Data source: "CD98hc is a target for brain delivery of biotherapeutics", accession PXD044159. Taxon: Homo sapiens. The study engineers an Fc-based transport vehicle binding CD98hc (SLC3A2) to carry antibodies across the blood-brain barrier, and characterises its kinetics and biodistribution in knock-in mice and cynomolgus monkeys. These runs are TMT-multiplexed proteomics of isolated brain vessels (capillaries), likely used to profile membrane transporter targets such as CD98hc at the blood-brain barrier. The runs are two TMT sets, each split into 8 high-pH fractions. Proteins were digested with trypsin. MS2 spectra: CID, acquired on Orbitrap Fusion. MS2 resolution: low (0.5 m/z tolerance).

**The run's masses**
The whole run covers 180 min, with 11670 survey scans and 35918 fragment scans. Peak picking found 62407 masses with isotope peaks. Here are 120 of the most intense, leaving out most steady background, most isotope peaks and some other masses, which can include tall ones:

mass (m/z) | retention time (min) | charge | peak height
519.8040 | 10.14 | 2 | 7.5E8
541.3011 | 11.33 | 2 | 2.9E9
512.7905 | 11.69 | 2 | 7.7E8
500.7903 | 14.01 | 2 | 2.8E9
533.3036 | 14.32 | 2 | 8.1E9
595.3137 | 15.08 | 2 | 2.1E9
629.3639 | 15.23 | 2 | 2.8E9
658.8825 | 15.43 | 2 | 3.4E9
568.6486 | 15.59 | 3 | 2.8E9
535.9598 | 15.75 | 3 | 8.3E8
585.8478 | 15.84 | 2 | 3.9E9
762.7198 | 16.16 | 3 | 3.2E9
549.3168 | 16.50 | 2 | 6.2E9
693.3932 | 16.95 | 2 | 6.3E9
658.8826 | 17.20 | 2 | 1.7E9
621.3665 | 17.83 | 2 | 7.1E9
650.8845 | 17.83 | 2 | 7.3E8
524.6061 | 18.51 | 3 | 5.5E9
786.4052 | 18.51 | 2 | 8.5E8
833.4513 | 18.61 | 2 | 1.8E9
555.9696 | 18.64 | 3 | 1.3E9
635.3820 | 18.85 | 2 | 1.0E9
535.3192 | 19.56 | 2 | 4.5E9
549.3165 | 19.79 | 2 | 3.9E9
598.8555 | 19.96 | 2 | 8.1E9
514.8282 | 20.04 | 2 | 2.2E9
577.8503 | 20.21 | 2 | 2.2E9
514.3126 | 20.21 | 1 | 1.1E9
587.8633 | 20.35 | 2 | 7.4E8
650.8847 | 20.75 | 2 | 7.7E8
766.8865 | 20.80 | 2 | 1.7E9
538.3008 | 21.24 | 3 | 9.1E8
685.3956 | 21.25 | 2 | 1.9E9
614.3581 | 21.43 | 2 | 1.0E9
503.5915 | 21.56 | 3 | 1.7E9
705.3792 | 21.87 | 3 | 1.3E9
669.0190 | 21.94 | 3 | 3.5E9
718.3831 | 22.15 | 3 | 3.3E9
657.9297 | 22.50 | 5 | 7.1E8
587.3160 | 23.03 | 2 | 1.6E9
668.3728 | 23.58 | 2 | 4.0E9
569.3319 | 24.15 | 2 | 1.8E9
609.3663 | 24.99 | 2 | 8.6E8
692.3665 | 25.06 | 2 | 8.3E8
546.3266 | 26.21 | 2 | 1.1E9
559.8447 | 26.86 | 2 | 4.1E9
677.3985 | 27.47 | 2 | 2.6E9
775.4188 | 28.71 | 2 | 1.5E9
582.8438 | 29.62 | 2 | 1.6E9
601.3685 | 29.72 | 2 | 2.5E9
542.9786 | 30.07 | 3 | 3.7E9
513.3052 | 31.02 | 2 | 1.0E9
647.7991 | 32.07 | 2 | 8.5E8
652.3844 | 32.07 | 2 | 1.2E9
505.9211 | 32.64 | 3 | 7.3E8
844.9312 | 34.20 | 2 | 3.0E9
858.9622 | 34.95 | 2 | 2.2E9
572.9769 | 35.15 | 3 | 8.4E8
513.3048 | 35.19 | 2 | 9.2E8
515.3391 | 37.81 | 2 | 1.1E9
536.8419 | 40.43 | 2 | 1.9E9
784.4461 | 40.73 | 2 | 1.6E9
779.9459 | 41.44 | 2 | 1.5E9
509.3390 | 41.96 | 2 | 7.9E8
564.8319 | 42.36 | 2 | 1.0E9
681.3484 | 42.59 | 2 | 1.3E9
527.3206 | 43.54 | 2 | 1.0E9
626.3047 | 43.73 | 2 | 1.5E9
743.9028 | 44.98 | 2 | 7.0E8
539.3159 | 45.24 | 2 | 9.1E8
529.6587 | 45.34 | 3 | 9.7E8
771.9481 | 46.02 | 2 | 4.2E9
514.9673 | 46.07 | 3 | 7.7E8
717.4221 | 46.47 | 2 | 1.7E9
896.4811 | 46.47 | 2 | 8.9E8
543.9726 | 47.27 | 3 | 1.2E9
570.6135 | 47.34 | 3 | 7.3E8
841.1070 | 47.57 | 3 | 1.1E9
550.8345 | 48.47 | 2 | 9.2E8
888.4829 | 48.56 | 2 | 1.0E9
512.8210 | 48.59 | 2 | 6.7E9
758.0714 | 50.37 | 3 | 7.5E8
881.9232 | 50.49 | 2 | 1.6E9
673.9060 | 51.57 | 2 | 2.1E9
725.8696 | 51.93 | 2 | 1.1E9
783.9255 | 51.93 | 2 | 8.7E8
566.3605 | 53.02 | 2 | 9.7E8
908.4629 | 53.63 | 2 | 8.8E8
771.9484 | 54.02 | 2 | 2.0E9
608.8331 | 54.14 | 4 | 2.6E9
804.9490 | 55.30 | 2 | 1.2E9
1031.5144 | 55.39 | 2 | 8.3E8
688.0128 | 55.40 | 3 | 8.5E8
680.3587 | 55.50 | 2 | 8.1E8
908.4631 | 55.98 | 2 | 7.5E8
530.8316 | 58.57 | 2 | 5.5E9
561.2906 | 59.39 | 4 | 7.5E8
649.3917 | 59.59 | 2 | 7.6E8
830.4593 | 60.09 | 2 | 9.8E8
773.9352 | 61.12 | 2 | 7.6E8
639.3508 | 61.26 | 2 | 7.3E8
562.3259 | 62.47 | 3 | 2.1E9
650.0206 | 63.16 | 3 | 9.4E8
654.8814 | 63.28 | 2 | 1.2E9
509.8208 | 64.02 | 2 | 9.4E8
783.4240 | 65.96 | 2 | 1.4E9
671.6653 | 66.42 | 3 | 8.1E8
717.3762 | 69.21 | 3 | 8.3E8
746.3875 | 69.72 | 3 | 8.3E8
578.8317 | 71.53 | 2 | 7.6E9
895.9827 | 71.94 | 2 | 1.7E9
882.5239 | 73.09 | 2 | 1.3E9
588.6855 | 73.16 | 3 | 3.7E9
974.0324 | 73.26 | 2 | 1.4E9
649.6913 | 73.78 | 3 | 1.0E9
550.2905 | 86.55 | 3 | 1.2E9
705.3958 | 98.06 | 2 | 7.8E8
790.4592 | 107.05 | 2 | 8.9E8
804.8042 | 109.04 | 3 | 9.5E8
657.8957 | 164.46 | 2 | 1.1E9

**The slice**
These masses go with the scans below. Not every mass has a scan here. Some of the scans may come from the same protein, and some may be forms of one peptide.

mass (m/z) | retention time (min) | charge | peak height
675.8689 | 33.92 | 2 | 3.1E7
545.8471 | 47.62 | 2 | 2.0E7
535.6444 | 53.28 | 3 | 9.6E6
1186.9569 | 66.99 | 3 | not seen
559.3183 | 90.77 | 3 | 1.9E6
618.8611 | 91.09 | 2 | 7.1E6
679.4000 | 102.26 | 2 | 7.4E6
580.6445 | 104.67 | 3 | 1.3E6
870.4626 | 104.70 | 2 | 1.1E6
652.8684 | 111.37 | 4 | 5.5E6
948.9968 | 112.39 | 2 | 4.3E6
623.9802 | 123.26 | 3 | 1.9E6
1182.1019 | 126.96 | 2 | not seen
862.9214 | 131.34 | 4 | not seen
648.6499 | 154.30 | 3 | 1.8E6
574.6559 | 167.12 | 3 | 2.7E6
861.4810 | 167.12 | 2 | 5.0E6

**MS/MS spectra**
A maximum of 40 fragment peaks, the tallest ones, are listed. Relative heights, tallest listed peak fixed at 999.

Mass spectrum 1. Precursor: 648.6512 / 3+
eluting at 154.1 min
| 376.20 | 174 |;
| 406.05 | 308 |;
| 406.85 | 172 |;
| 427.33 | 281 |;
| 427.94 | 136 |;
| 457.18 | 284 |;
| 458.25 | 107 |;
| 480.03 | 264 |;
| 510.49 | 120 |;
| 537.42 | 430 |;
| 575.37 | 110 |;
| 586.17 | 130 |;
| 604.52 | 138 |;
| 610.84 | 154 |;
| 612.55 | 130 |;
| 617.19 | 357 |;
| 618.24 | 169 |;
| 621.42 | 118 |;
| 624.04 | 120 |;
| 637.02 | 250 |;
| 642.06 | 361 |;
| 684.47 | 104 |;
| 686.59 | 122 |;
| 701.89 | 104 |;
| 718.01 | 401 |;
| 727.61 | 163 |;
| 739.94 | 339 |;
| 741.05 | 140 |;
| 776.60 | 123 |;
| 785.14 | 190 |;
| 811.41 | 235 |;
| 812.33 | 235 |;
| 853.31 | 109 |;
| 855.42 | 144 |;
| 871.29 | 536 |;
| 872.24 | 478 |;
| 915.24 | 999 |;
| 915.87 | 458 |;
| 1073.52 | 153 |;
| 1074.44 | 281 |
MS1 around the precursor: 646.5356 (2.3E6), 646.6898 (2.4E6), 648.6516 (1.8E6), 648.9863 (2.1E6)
Peak annotations: 871.29 [y9]; 457.18 [b3 +[TMT6plex]-GAV]; 811.41 [b6 +PWA]; 1073.52 [b8 +FD]; 537.42 [b8 2+]; 915.24 [b16 2+]; 853.31 [y9-H2O]; 458.25 [b3 iso1]
Proposed peptides:
  [TMT6plex]-GAVPWAFDPPGSDTNSP (90%)
Protein: Nitric oxide synthase 3 (NOS3, P29474)

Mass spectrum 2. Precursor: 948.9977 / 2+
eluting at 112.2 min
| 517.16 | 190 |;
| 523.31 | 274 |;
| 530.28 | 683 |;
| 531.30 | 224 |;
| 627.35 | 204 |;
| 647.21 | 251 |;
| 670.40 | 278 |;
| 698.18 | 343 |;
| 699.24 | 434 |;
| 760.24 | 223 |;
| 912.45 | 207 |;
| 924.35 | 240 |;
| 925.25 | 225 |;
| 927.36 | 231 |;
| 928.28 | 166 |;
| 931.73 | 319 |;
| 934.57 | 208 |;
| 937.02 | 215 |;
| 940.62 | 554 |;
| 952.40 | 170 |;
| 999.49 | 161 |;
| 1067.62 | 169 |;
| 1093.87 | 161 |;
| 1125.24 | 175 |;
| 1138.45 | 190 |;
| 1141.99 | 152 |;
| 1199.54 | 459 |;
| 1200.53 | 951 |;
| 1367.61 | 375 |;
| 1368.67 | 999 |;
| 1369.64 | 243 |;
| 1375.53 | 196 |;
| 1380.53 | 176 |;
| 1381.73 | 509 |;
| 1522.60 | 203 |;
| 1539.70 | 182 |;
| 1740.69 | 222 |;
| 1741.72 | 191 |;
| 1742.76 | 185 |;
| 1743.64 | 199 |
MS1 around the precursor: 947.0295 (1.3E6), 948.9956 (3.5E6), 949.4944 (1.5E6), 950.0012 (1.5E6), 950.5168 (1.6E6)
Peak annotations: 523.31 [y2 +FK[TMT6plex]]; 1199.54 [y7]; 1367.61 [y9 +PA]; 530.28 [b3 +[TMT6plex]-EGN]; 627.35 [b4 +P]; 698.18 [b5 +A]; 924.35 [b7 +PE]; 531.30 [b3 iso1]
Proposed peptides:
  [TMT6plex]-EGNPAPEYTWFK[TMT6plex] (90%)
Protein: Junctional adhesion molecule B (JAM2, P57087)

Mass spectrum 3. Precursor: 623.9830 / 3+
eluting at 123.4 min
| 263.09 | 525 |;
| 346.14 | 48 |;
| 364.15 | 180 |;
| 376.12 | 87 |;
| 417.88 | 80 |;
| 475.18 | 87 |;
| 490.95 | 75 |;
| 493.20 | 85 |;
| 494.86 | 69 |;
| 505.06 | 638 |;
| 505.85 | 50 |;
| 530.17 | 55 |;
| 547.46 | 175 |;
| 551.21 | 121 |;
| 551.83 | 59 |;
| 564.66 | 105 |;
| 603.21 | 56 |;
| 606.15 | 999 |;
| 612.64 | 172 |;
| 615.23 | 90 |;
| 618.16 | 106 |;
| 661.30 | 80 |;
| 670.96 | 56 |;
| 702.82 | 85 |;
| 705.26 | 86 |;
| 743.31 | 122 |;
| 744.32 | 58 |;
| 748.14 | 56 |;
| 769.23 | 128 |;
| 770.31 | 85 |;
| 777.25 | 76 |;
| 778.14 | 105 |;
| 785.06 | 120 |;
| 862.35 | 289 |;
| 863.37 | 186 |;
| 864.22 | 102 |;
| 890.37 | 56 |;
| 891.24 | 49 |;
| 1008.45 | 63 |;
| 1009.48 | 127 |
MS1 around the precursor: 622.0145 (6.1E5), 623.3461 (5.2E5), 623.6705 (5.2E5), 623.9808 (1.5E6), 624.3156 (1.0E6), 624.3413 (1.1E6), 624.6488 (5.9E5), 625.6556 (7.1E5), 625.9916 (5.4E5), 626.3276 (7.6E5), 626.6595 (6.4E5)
Peak annotations: nothing assigned
Proposed peptides: unidentified

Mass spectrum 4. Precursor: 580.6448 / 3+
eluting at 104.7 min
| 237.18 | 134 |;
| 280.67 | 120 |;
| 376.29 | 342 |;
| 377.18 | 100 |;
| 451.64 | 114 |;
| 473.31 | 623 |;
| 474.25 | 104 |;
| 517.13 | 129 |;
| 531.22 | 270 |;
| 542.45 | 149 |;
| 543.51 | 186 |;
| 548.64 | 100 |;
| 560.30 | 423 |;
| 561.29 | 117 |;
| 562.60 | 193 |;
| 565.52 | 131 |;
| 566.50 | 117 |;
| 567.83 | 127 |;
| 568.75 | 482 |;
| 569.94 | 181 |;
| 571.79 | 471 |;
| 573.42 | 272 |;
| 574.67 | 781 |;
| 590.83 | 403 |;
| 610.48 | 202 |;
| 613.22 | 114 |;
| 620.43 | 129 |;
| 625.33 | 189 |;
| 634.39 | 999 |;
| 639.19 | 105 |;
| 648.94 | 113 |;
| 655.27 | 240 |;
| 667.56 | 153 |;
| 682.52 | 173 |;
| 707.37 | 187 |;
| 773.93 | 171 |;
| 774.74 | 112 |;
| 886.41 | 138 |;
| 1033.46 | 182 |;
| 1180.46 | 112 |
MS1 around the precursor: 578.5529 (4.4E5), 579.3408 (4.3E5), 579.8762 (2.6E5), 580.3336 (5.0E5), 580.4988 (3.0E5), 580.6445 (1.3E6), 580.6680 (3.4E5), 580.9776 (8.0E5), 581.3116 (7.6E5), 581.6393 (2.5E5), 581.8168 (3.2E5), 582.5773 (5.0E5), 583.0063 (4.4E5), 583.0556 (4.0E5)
Peak annotations: 376.29 [y1 +K[TMT6plex]]; 473.31 [y2 +P]; 237.18 [y2 2+]; 560.30 [y3 +S]; 280.67 [y3 2+]; 707.37 [y4 +F]; 543.51 [y8 2+]; 655.27 [b6]; 886.41 [b9 +SSG]; 1033.46 [b10 +F]; 517.13 [b10 2+]; 1180.46 [b11 +F]; 590.83 [b11 2+]; 634.39 [b12 2+ +S]; 625.33 [b12-H2O 2+]; 574.67 [parent-H2O 3+]; 377.18 [y1 iso1]; 474.25 [y2 iso1]; 561.29 [y3 iso1]
Proposed peptides:
  QAVDQISSGFFSPK[TMT6plex] (99%)
Protein: Glycogen phosphorylase, brain form (PYGB, P11216)

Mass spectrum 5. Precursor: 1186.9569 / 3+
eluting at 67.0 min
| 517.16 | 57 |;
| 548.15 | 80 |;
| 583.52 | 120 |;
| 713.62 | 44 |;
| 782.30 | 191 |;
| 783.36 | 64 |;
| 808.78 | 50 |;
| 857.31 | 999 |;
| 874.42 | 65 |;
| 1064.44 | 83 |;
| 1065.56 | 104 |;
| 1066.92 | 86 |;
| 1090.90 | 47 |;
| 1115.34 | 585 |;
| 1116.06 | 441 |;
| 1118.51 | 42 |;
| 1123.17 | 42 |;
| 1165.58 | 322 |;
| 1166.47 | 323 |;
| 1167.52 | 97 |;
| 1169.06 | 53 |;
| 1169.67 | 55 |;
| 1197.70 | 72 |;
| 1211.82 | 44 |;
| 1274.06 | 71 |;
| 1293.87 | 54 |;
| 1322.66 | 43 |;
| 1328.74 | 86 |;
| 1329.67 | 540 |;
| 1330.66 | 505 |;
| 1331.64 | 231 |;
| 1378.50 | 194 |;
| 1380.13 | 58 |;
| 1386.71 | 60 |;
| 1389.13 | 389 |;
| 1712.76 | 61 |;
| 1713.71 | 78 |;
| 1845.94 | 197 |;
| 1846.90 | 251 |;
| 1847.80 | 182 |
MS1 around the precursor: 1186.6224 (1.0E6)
Peak annotations: 874.42 [y8]; 1165.58 [y11 +PPP]; 583.52 [y11 2+]; 808.78 [y15 2+]; 1712.76 [y16 +P]; 857.31 [y16 2+]; 1066.92 [y20 2+]; 1115.34 [y21 2+ +P]; 1389.13 [y26 2+]; 782.30 [b5]; 1329.67 [b10]; 1845.94 [b15]; 783.36 [b5 iso1]; 1330.66 [b10 iso1]; 1713.71 [y16 iso1]; 1846.90 [b15 iso1]
Proposed peptides:
  [TMT6plex]-APQQQPPPQQPPPPQPPPQQPPPPPSYSPAR via the M+1 peak (50%)
  [TMT6plex]-APQQQPPPQQPPPPQPPPQ[Deamidated]QPPPPPSYSPAR (20%)
  [TMT6plex]-APQQQPPPQQPPPPQPPPQQ[Deamidated]PPPPPSYSPAR (10%)
  [TMT6plex]-APQQQPPPQQPPPPQ[Deamidated]PPPQQPPPPPSYSPAR (5%)
Protein: Heterogeneous nuclear ribonucleoprotein U-like protein 1 (HNRNPUL1, Q9BUJ2)

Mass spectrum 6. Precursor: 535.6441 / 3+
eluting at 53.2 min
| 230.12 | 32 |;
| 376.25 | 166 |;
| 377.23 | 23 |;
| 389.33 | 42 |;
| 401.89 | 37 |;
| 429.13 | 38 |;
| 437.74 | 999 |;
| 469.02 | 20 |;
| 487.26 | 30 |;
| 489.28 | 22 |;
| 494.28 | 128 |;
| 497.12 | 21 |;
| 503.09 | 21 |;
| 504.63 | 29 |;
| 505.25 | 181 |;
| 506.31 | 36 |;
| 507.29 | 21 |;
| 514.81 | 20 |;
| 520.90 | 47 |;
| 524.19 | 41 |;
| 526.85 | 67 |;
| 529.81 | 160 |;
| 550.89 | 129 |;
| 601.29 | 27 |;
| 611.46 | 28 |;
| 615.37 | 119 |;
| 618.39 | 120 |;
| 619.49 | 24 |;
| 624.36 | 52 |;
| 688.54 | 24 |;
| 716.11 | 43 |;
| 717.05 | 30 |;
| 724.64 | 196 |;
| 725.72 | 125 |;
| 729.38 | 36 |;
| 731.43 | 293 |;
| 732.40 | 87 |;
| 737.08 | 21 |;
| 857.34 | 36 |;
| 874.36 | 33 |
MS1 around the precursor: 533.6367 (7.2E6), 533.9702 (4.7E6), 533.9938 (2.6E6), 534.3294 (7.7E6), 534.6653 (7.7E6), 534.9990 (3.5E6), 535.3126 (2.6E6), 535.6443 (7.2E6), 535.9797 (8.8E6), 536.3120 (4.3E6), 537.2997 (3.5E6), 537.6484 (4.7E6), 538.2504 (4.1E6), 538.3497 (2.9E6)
Peak annotations: 376.25 [y1 +K[TMT6plex]]; 505.25 [y2 +E]; 618.39 [y3 +L]; 731.43 [y4 +L]; 489.28 [y6 2+ +MD]; 874.36 [b5]; 437.74 [b5 2+]; 494.28 [b6 2+ +L]; 550.89 [b7 2+ +L]; 615.37 [b8 2+ +E]; 487.26 [y2-H2O]; 857.34 [b5-NH3]; 529.81 [parent-H2O 3+]; 377.23 [y1 iso1]; 506.31 [y2 iso1]; 619.49 [y3 iso1]; 732.40 [y4 iso1]
Proposed peptides:
  [TMT6plex]-RQNMDLLEK[TMT6plex] (99%)
Protein: TBC1 domain family member 4 (TBC1D4, O60343)

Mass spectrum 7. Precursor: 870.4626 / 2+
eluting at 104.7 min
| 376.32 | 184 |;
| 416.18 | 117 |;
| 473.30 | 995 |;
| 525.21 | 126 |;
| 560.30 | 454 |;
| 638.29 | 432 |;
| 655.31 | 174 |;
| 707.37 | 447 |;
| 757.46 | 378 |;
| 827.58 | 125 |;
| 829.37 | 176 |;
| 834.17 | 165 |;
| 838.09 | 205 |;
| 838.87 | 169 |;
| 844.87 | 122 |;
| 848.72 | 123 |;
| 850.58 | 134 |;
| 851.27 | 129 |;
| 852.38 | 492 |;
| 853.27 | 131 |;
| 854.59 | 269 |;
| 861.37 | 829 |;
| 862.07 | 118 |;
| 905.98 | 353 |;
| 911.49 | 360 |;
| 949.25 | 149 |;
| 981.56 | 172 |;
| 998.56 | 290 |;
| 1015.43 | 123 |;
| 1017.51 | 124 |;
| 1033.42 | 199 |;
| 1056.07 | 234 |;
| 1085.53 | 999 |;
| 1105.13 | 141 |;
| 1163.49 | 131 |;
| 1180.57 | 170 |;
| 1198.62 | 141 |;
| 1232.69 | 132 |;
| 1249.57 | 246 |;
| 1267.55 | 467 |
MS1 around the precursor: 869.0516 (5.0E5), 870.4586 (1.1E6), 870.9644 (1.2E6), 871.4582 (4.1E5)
The same neutral mass as scan 4, at another charge and at about the same time. Recurring here: that scan's b6, b10, b11, y1, y2, y3 and y4.
Peak annotations: 376.32 [y1 +K[TMT6plex]]; 473.30 [y2 +P]; 560.30 [y3 +S]; 707.37 [y4 +F]; 854.59 [y5 +F]; 911.49 [y6 +G]; 998.56 [y7 +S]; 1085.53 [y8 +S]; 1198.62 [y9 +I]; 655.31 [b6]; 829.37 [b8 +SS]; 1033.42 [b10 +GF]; 1180.57 [b11 +F]; 1267.55 [b12 +S]; 981.56 [y7-NH3]; 525.21 [b5-NH3]; 638.29 [b6-NH3]; 1015.43 [b10-H2O]; 1163.49 [b11-NH3]; 1249.57 [b12-H2O]; 861.37 [parent-H2O 2+]
Proposed peptides:
  QAVDQISSGFFSPK[TMT6plex] (99%)
Protein: Glycogen phosphorylase, brain form (PYGB, P11216)

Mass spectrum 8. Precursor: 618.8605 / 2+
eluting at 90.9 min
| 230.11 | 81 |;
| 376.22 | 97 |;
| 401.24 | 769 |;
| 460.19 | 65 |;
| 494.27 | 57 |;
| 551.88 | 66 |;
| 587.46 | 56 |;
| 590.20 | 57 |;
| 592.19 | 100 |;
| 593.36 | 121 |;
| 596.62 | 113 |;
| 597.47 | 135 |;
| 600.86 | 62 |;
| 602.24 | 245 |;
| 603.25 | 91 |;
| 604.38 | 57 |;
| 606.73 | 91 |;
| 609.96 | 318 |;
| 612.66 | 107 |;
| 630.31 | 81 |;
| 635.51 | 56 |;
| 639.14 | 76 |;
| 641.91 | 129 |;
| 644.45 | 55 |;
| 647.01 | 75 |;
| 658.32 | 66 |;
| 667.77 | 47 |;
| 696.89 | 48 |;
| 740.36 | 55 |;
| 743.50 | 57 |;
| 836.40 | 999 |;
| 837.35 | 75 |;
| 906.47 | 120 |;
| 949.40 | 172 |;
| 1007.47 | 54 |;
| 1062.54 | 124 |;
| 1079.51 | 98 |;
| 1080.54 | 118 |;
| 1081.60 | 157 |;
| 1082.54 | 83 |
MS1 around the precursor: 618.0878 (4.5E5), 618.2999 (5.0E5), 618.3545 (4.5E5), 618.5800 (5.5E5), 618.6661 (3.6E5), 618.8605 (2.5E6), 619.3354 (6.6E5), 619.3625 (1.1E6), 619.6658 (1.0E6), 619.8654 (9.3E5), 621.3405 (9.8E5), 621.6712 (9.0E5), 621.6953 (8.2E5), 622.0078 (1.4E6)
Peak annotations: 401.24 [y3 +ILR]; 644.45 [y5 +QD]; 743.50 [y6 +V]; 906.47 [y7 +Y]; 494.27 [b2 +[TMT6plex]-TY]; 593.36 [b3 +V]; 836.40 [b5 +QD]; 949.40 [b6 +I]; 1062.54 [b7 +L]; 609.96 [parent-H2O 2+]; 837.35 [b5 iso1]
Proposed peptides:
  [TMT6plex]-TYVQDILR (99%)
Protein: Nitric oxide synthase 3 (NOS3, P29474)

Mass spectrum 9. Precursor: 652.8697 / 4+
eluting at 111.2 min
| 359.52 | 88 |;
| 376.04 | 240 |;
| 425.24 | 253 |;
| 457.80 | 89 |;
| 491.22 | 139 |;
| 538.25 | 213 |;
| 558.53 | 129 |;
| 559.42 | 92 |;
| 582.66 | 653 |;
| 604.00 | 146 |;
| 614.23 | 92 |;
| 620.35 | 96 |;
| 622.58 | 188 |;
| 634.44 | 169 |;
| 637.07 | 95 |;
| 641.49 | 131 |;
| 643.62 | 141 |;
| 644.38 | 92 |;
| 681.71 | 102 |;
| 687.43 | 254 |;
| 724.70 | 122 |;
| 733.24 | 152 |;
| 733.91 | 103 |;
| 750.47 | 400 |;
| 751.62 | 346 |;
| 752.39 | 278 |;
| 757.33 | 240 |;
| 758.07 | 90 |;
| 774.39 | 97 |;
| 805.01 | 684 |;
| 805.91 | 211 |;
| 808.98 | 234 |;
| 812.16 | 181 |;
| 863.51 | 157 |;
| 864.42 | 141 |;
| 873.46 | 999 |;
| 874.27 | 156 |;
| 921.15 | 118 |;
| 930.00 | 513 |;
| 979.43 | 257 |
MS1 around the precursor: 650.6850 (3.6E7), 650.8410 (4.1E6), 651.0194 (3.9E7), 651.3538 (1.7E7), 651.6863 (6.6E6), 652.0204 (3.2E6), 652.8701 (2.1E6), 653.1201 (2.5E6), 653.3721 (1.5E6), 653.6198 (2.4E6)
Peak annotations: 425.24 [y3 +HLR]; 538.25 [y4 +L]; 750.47 [y6 +VI]; 863.51 [y7 +L]; 457.80 [b4 2+]; 687.43 [b8 2+]; 808.98 [b10 2+ +EN]; 873.46 [b11 2+ +E]; 930.00 [b12 2+ +L]; 979.43 [b13 2+ +V]; 634.44 [y5-NH3]; 921.15 [b12-H2O 2+]
Proposed peptides:
  [TMT6plex]-MK[TMT6plex]PVSDQEENELVILHLR (99%)
Protein: TBC1 domain family member 4 (TBC1D4, O60343)

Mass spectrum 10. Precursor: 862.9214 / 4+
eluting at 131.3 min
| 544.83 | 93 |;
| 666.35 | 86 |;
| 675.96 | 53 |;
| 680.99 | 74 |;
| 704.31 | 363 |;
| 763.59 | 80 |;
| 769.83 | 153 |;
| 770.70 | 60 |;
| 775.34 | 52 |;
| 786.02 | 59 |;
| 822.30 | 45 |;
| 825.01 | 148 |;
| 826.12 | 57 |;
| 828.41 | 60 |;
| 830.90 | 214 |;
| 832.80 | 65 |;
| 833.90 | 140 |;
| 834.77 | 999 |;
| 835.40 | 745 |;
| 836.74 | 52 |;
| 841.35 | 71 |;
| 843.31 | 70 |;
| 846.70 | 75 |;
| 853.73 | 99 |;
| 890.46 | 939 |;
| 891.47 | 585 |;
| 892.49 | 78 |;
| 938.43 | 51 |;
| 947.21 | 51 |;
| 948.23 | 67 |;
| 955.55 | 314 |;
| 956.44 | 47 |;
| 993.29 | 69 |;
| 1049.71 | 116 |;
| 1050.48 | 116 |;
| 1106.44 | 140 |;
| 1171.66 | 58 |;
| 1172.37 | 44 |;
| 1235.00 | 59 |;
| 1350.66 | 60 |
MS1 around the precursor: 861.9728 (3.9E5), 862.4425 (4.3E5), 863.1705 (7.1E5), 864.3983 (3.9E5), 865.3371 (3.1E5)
Peak annotations: 834.77 [y15 2+]; 955.55 [y17 2+ +QI]; 1049.71 [y19 2+ +GM]; 1171.66 [y21 2+ +DE]; 666.35 [b4]; 763.59 [b5 +P]; 1106.44 [b8 +ETL]; 1350.66 [b10 +DE]; 704.31 [b11 2+ +G]; 769.83 [b12 2+ +M]; 833.90 [b13 2+ +Q]; 890.46 [b14 2+ +I]
Proposed peptides:
  [TMT6plex]-AAM[Oxidation]FPETLDEGMQIPSTQFDAAHPTNVQR via the M+1 peak (85%)
  [TMT6plex]-AAMFP[Oxidation]ETLDEGMQIPSTQFDAAHPTNVQR via the M+1 peak (5%)
Positional isomers that this scan does not fully resolve.
Protein: Catenin beta-1 (CTNNB1, P35222)

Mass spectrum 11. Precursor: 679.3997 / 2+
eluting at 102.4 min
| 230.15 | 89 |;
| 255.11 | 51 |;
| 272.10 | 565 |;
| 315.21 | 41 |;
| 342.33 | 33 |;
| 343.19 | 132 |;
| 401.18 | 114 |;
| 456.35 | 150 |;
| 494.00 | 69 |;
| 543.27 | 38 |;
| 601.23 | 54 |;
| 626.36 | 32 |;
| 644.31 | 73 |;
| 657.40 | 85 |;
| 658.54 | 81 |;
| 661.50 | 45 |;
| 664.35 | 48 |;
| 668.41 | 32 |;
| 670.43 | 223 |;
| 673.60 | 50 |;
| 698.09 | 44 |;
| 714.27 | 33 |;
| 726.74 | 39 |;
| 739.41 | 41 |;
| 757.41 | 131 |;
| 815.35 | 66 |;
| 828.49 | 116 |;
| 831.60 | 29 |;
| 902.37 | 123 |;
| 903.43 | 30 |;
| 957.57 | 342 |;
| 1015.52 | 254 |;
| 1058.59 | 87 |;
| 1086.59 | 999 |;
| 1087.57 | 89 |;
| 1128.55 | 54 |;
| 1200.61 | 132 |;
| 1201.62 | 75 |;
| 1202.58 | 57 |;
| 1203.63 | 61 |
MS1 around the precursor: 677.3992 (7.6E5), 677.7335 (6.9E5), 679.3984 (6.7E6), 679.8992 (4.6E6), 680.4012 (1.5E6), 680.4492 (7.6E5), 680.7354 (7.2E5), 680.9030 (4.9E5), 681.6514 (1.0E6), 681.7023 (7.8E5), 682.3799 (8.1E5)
Peak annotations: 272.10 [y2 +PR]; 401.18 [y3 +E]; 601.23 [y5 +AE]; 714.27 [y6 +L]; 815.35 [y7 +T]; 902.37 [y8 +S]; 1015.52 [y9 +L]; 343.19 [b1 +[TMT6plex]-L]; 456.35 [b2 +L]; 543.27 [b3 +S]; 644.31 [b4 +T]; 757.41 [b5 +L]; 828.49 [b6 +A]; 957.57 [b7 +E]; 1086.59 [b8 +E]; 255.11 [y2-NH3]; 626.36 [b4-H2O]; 739.41 [b5-H2O]; 315.21 [a1]; 1058.59 [a8]; 670.43 [parent-H2O 2+]; 903.43 [y8 iso1]; 1087.57 [b8 iso1]
Proposed peptides:
  [TMT6plex]-LLSTLAEEPR (99%)
Protein: Nitric oxide synthase 3 (NOS3, P29474)

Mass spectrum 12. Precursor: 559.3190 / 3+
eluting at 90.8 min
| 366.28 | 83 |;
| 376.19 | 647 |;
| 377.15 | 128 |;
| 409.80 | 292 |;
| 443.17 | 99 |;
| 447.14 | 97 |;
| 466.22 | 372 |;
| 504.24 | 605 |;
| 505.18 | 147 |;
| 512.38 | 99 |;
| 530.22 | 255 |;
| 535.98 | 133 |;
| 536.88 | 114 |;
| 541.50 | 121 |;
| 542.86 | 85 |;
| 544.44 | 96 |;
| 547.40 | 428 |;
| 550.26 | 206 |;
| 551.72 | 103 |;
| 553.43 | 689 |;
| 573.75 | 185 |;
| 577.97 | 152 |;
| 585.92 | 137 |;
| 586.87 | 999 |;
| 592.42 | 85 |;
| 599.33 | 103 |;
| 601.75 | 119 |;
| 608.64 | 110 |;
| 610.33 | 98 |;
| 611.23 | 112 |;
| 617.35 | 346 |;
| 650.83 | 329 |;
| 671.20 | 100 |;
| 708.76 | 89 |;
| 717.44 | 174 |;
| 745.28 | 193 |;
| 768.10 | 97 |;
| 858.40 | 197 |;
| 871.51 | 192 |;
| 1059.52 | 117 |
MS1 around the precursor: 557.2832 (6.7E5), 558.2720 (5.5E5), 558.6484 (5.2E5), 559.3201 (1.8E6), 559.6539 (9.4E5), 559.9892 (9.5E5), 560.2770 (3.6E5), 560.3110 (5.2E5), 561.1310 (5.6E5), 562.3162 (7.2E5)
Peak annotations: 376.19 [y1 +K[TMT6plex]]; 504.24 [y2 +Q]; 617.35 [y3 +L]; 366.28 [y4 2+ +N]; 409.80 [y5 2+ +S]; 466.22 [y6 2+ +L]; 573.75 [y8 2+ +SQ]; 717.44 [y11 2+ +SLS]; 443.17 [b4]; 745.28 [b7 +SSQ]; 858.40 [b8 +L]; 586.87 [b11 2+ +SNL]; 650.83 [b12 2+ +Q]; 577.97 [b11-H2O 2+]; 1059.52 [b10 or y7]; 553.43 [parent-H2O 3+]; 377.15 [y1 iso1]; 505.18 [y2 iso1]
Proposed peptides:
  IESLSSQLSNLQK[TMT6plex] (99%)
Protein: Lamin-B1 (LMNB1, P20700)

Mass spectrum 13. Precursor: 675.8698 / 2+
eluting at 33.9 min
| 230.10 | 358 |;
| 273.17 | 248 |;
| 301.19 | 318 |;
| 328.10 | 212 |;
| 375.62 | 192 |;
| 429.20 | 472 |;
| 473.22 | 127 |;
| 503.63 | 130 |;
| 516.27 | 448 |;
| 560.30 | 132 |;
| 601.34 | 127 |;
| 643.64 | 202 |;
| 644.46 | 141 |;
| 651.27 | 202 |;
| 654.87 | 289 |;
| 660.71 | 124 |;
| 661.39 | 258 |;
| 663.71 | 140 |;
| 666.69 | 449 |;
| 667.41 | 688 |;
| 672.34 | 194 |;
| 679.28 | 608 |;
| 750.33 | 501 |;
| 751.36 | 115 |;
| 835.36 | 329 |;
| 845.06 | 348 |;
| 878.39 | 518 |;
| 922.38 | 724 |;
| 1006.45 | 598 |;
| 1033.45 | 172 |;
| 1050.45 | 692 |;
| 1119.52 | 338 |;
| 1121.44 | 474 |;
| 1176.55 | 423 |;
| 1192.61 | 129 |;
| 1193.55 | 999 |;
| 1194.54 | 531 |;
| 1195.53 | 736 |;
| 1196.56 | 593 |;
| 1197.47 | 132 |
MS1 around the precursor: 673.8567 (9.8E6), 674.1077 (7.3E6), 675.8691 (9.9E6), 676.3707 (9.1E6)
Peak annotations: 473.22 [y4]; 601.34 [y5 +Q]; 672.34 [y6 +A]; 835.36 [y7 +Y]; 922.38 [y8 +S]; 1050.45 [y9 +Q]; 301.19 [b1 +[TMT6plex]-A]; 429.20 [b2 +Q]; 516.27 [b3 +S]; 679.28 [b4 +Y]; 750.33 [b5 +A]; 878.39 [b6 +Q]; 1006.45 [b7 +Q]; 1119.52 [b8 +L]; 1176.55 [b9 +G]; 328.10 [y3-NH3]; 1033.45 [y9-NH3]; 661.39 [b4-H2O]; 273.17 [a1]; 651.27 [a4]; 666.69 [parent-H2O 2+]; 751.36 [b5 iso1]
Proposed peptides:
  [TMT6plex]-AQSYAQQLGR (99%)
Protein: Nitric oxide synthase 3 (NOS3, P29474)

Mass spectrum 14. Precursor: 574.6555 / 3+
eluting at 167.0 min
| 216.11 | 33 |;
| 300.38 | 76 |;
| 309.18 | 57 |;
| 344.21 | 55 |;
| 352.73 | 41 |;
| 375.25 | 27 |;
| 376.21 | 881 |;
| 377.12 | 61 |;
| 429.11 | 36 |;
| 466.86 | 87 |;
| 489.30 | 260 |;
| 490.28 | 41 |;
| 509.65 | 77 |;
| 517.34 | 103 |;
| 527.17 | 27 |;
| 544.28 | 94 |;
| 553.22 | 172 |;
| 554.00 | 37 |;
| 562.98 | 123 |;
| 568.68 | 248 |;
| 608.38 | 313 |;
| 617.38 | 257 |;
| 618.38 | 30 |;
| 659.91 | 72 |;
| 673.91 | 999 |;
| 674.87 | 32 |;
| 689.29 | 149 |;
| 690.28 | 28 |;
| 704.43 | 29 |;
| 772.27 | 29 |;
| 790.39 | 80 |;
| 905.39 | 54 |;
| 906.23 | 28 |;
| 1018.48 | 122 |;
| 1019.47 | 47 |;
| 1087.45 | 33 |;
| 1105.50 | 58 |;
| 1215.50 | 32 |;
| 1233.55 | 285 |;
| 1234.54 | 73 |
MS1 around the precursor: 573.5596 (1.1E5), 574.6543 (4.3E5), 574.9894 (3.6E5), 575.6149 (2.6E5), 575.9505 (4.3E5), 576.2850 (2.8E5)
Peak annotations: 376.21 [y1 +K[TMT6plex]]; 489.30 [y2 +L]; 617.38 [y3 +Q]; 309.18 [y3 2+]; 704.43 [y4 +S]; 352.73 [y4 2+]; 466.86 [y6 2+ +DL]; 517.34 [y7 2+ +T]; 429.11 [b4]; 689.29 [b6 +FL]; 790.39 [b7 +T]; 905.39 [b8 +D]; 1018.48 [b9 +L]; 509.65 [b9 2+]; 1105.50 [b10 +S]; 553.22 [b10 2+]; 1233.55 [b11 +Q]; 673.91 [b12 2+ +L]; 772.27 [b7-H2O]; 1087.45 [b10-H2O]; 544.28 [b10-H2O 2+]; 1215.50 [b11-H2O]; 608.38 [b11-H2O 2+]; 568.68 [parent-H2O 3+]; 377.12 [y1 iso1]; 490.28 [y2 iso1]; 618.38 [y3 iso1]; 690.28 [b6 iso1]; 906.23 [b8 iso1]; 1019.47 [b9 iso1]; 1234.54 [b11 iso1]
Proposed peptides:
  IGEEFLTDLSQLK[TMT6plex] (99%)
Protein: Glycogen phosphorylase, brain form (PYGB, P11216)

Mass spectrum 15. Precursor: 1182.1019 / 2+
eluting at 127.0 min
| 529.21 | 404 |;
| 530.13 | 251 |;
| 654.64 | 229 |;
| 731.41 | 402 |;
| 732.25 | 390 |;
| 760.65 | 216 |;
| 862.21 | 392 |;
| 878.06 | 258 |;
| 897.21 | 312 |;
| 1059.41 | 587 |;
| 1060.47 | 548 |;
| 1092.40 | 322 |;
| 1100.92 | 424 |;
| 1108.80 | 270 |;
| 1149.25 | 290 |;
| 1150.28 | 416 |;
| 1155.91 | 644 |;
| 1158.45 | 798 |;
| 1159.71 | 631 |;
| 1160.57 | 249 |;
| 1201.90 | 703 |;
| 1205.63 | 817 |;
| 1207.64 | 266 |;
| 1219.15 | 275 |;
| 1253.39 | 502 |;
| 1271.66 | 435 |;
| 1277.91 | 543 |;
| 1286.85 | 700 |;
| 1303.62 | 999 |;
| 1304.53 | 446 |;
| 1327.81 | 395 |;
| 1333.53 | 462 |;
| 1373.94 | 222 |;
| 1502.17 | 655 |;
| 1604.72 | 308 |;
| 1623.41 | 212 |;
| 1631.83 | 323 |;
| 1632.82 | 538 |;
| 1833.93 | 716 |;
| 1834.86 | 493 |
Peak annotations: 1059.41 [y6]; 1158.45 [y7 +V]; 1271.66 [y8 +L]; 1632.82 [y11 +MQ[Deamidated]T]; 1834.86 [y13 +SD]; 529.21 [b3 +[TMT6plex]-ALD]; 731.41 [b5 +SD]; 862.21 [b6 +M]; 1092.40 [b8 +Q[Deamidated]T]; 1205.63 [b9 +L]
Proposed peptides:
  [TMT6plex]-ALDSDMQ[Deamidated]TLVYENYNK[TMT6plex] (35%)
  [TMT6plex]-ALDSDMQTLVYENYNK[TMT6plex] via the M+1 peak (15%)
The extra dalton could be deamidation or an isotope peak.
Protein: Vacuolar protein sorting-associated protein 51 homolog (VPS51, Q9UID3), if the peptide is right

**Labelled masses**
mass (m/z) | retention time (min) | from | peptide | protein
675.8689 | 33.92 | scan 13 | [TMT6plex]-AQSYAQQLGR | NOS3
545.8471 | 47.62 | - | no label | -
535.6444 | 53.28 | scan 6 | [TMT6plex]-RQNMDLLEK[TMT6plex] | TBC1D4
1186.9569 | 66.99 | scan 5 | [TMT6plex]-APQQQPPPQQPPPPQPPPQQPPPPPSYSPAR via the M+1 peak (modification uncertain) | HNRNPUL1
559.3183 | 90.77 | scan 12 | IESLSSQLSNLQK[TMT6plex] | LMNB1
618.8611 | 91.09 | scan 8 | [TMT6plex]-TYVQDILR | NOS3
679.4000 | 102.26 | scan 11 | [TMT6plex]-LLSTLAEEPR | NOS3
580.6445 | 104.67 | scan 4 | QAVDQISSGFFSPK[TMT6plex] | PYGB
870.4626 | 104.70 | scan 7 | QAVDQISSGFFSPK[TMT6plex] | PYGB
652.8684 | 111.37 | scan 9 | [TMT6plex]-MK[TMT6plex]PVSDQEENELVILHLR | TBC1D4
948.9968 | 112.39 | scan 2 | [TMT6plex]-EGNPAPEYTWFK[TMT6plex] | JAM2
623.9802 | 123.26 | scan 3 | no label | -
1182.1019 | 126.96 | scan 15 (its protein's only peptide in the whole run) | [TMT6plex]-ALDSDMQ[Deamidated]TLVYENYNK[TMT6plex] (only a guess) | VPS51, if the peptide is right (rests on one peptide)
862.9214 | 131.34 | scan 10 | [TMT6plex]-AAM[Oxidation]FPETLDEGMQIPSTQFDAAHPTNVQR via the M+1 peak (site uncertain) | CTNNB1
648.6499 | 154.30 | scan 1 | [TMT6plex]-GAVPWAFDPPGSDTNSP | NOS3
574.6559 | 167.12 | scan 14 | IGEEFLTDLSQLK[TMT6plex] | PYGB
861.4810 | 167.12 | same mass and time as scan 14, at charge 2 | IGEEFLTDLSQLK[TMT6plex] | PYGB

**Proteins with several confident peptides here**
- Scans 1, 8, 11 and 13: 4 peptides of Nitric oxide synthase 3 (NOS3, P29474). These scans cover residues 531-540, 876-885, 1086-1093 and 1187-1203 of its 1203 residues.
- Scans 4, 7 and 14: 2 peptides of Glycogen phosphorylase, brain form (PYGB, P11216). These scans cover residues 508-520 and 741-754 of its 843 residues.
- Scans 6 and 9: 2 peptides of TBC1 domain family member 4 (TBC1D4, O60343). These scans cover residues 502-519 and 1211-1219 of its 1298 residues.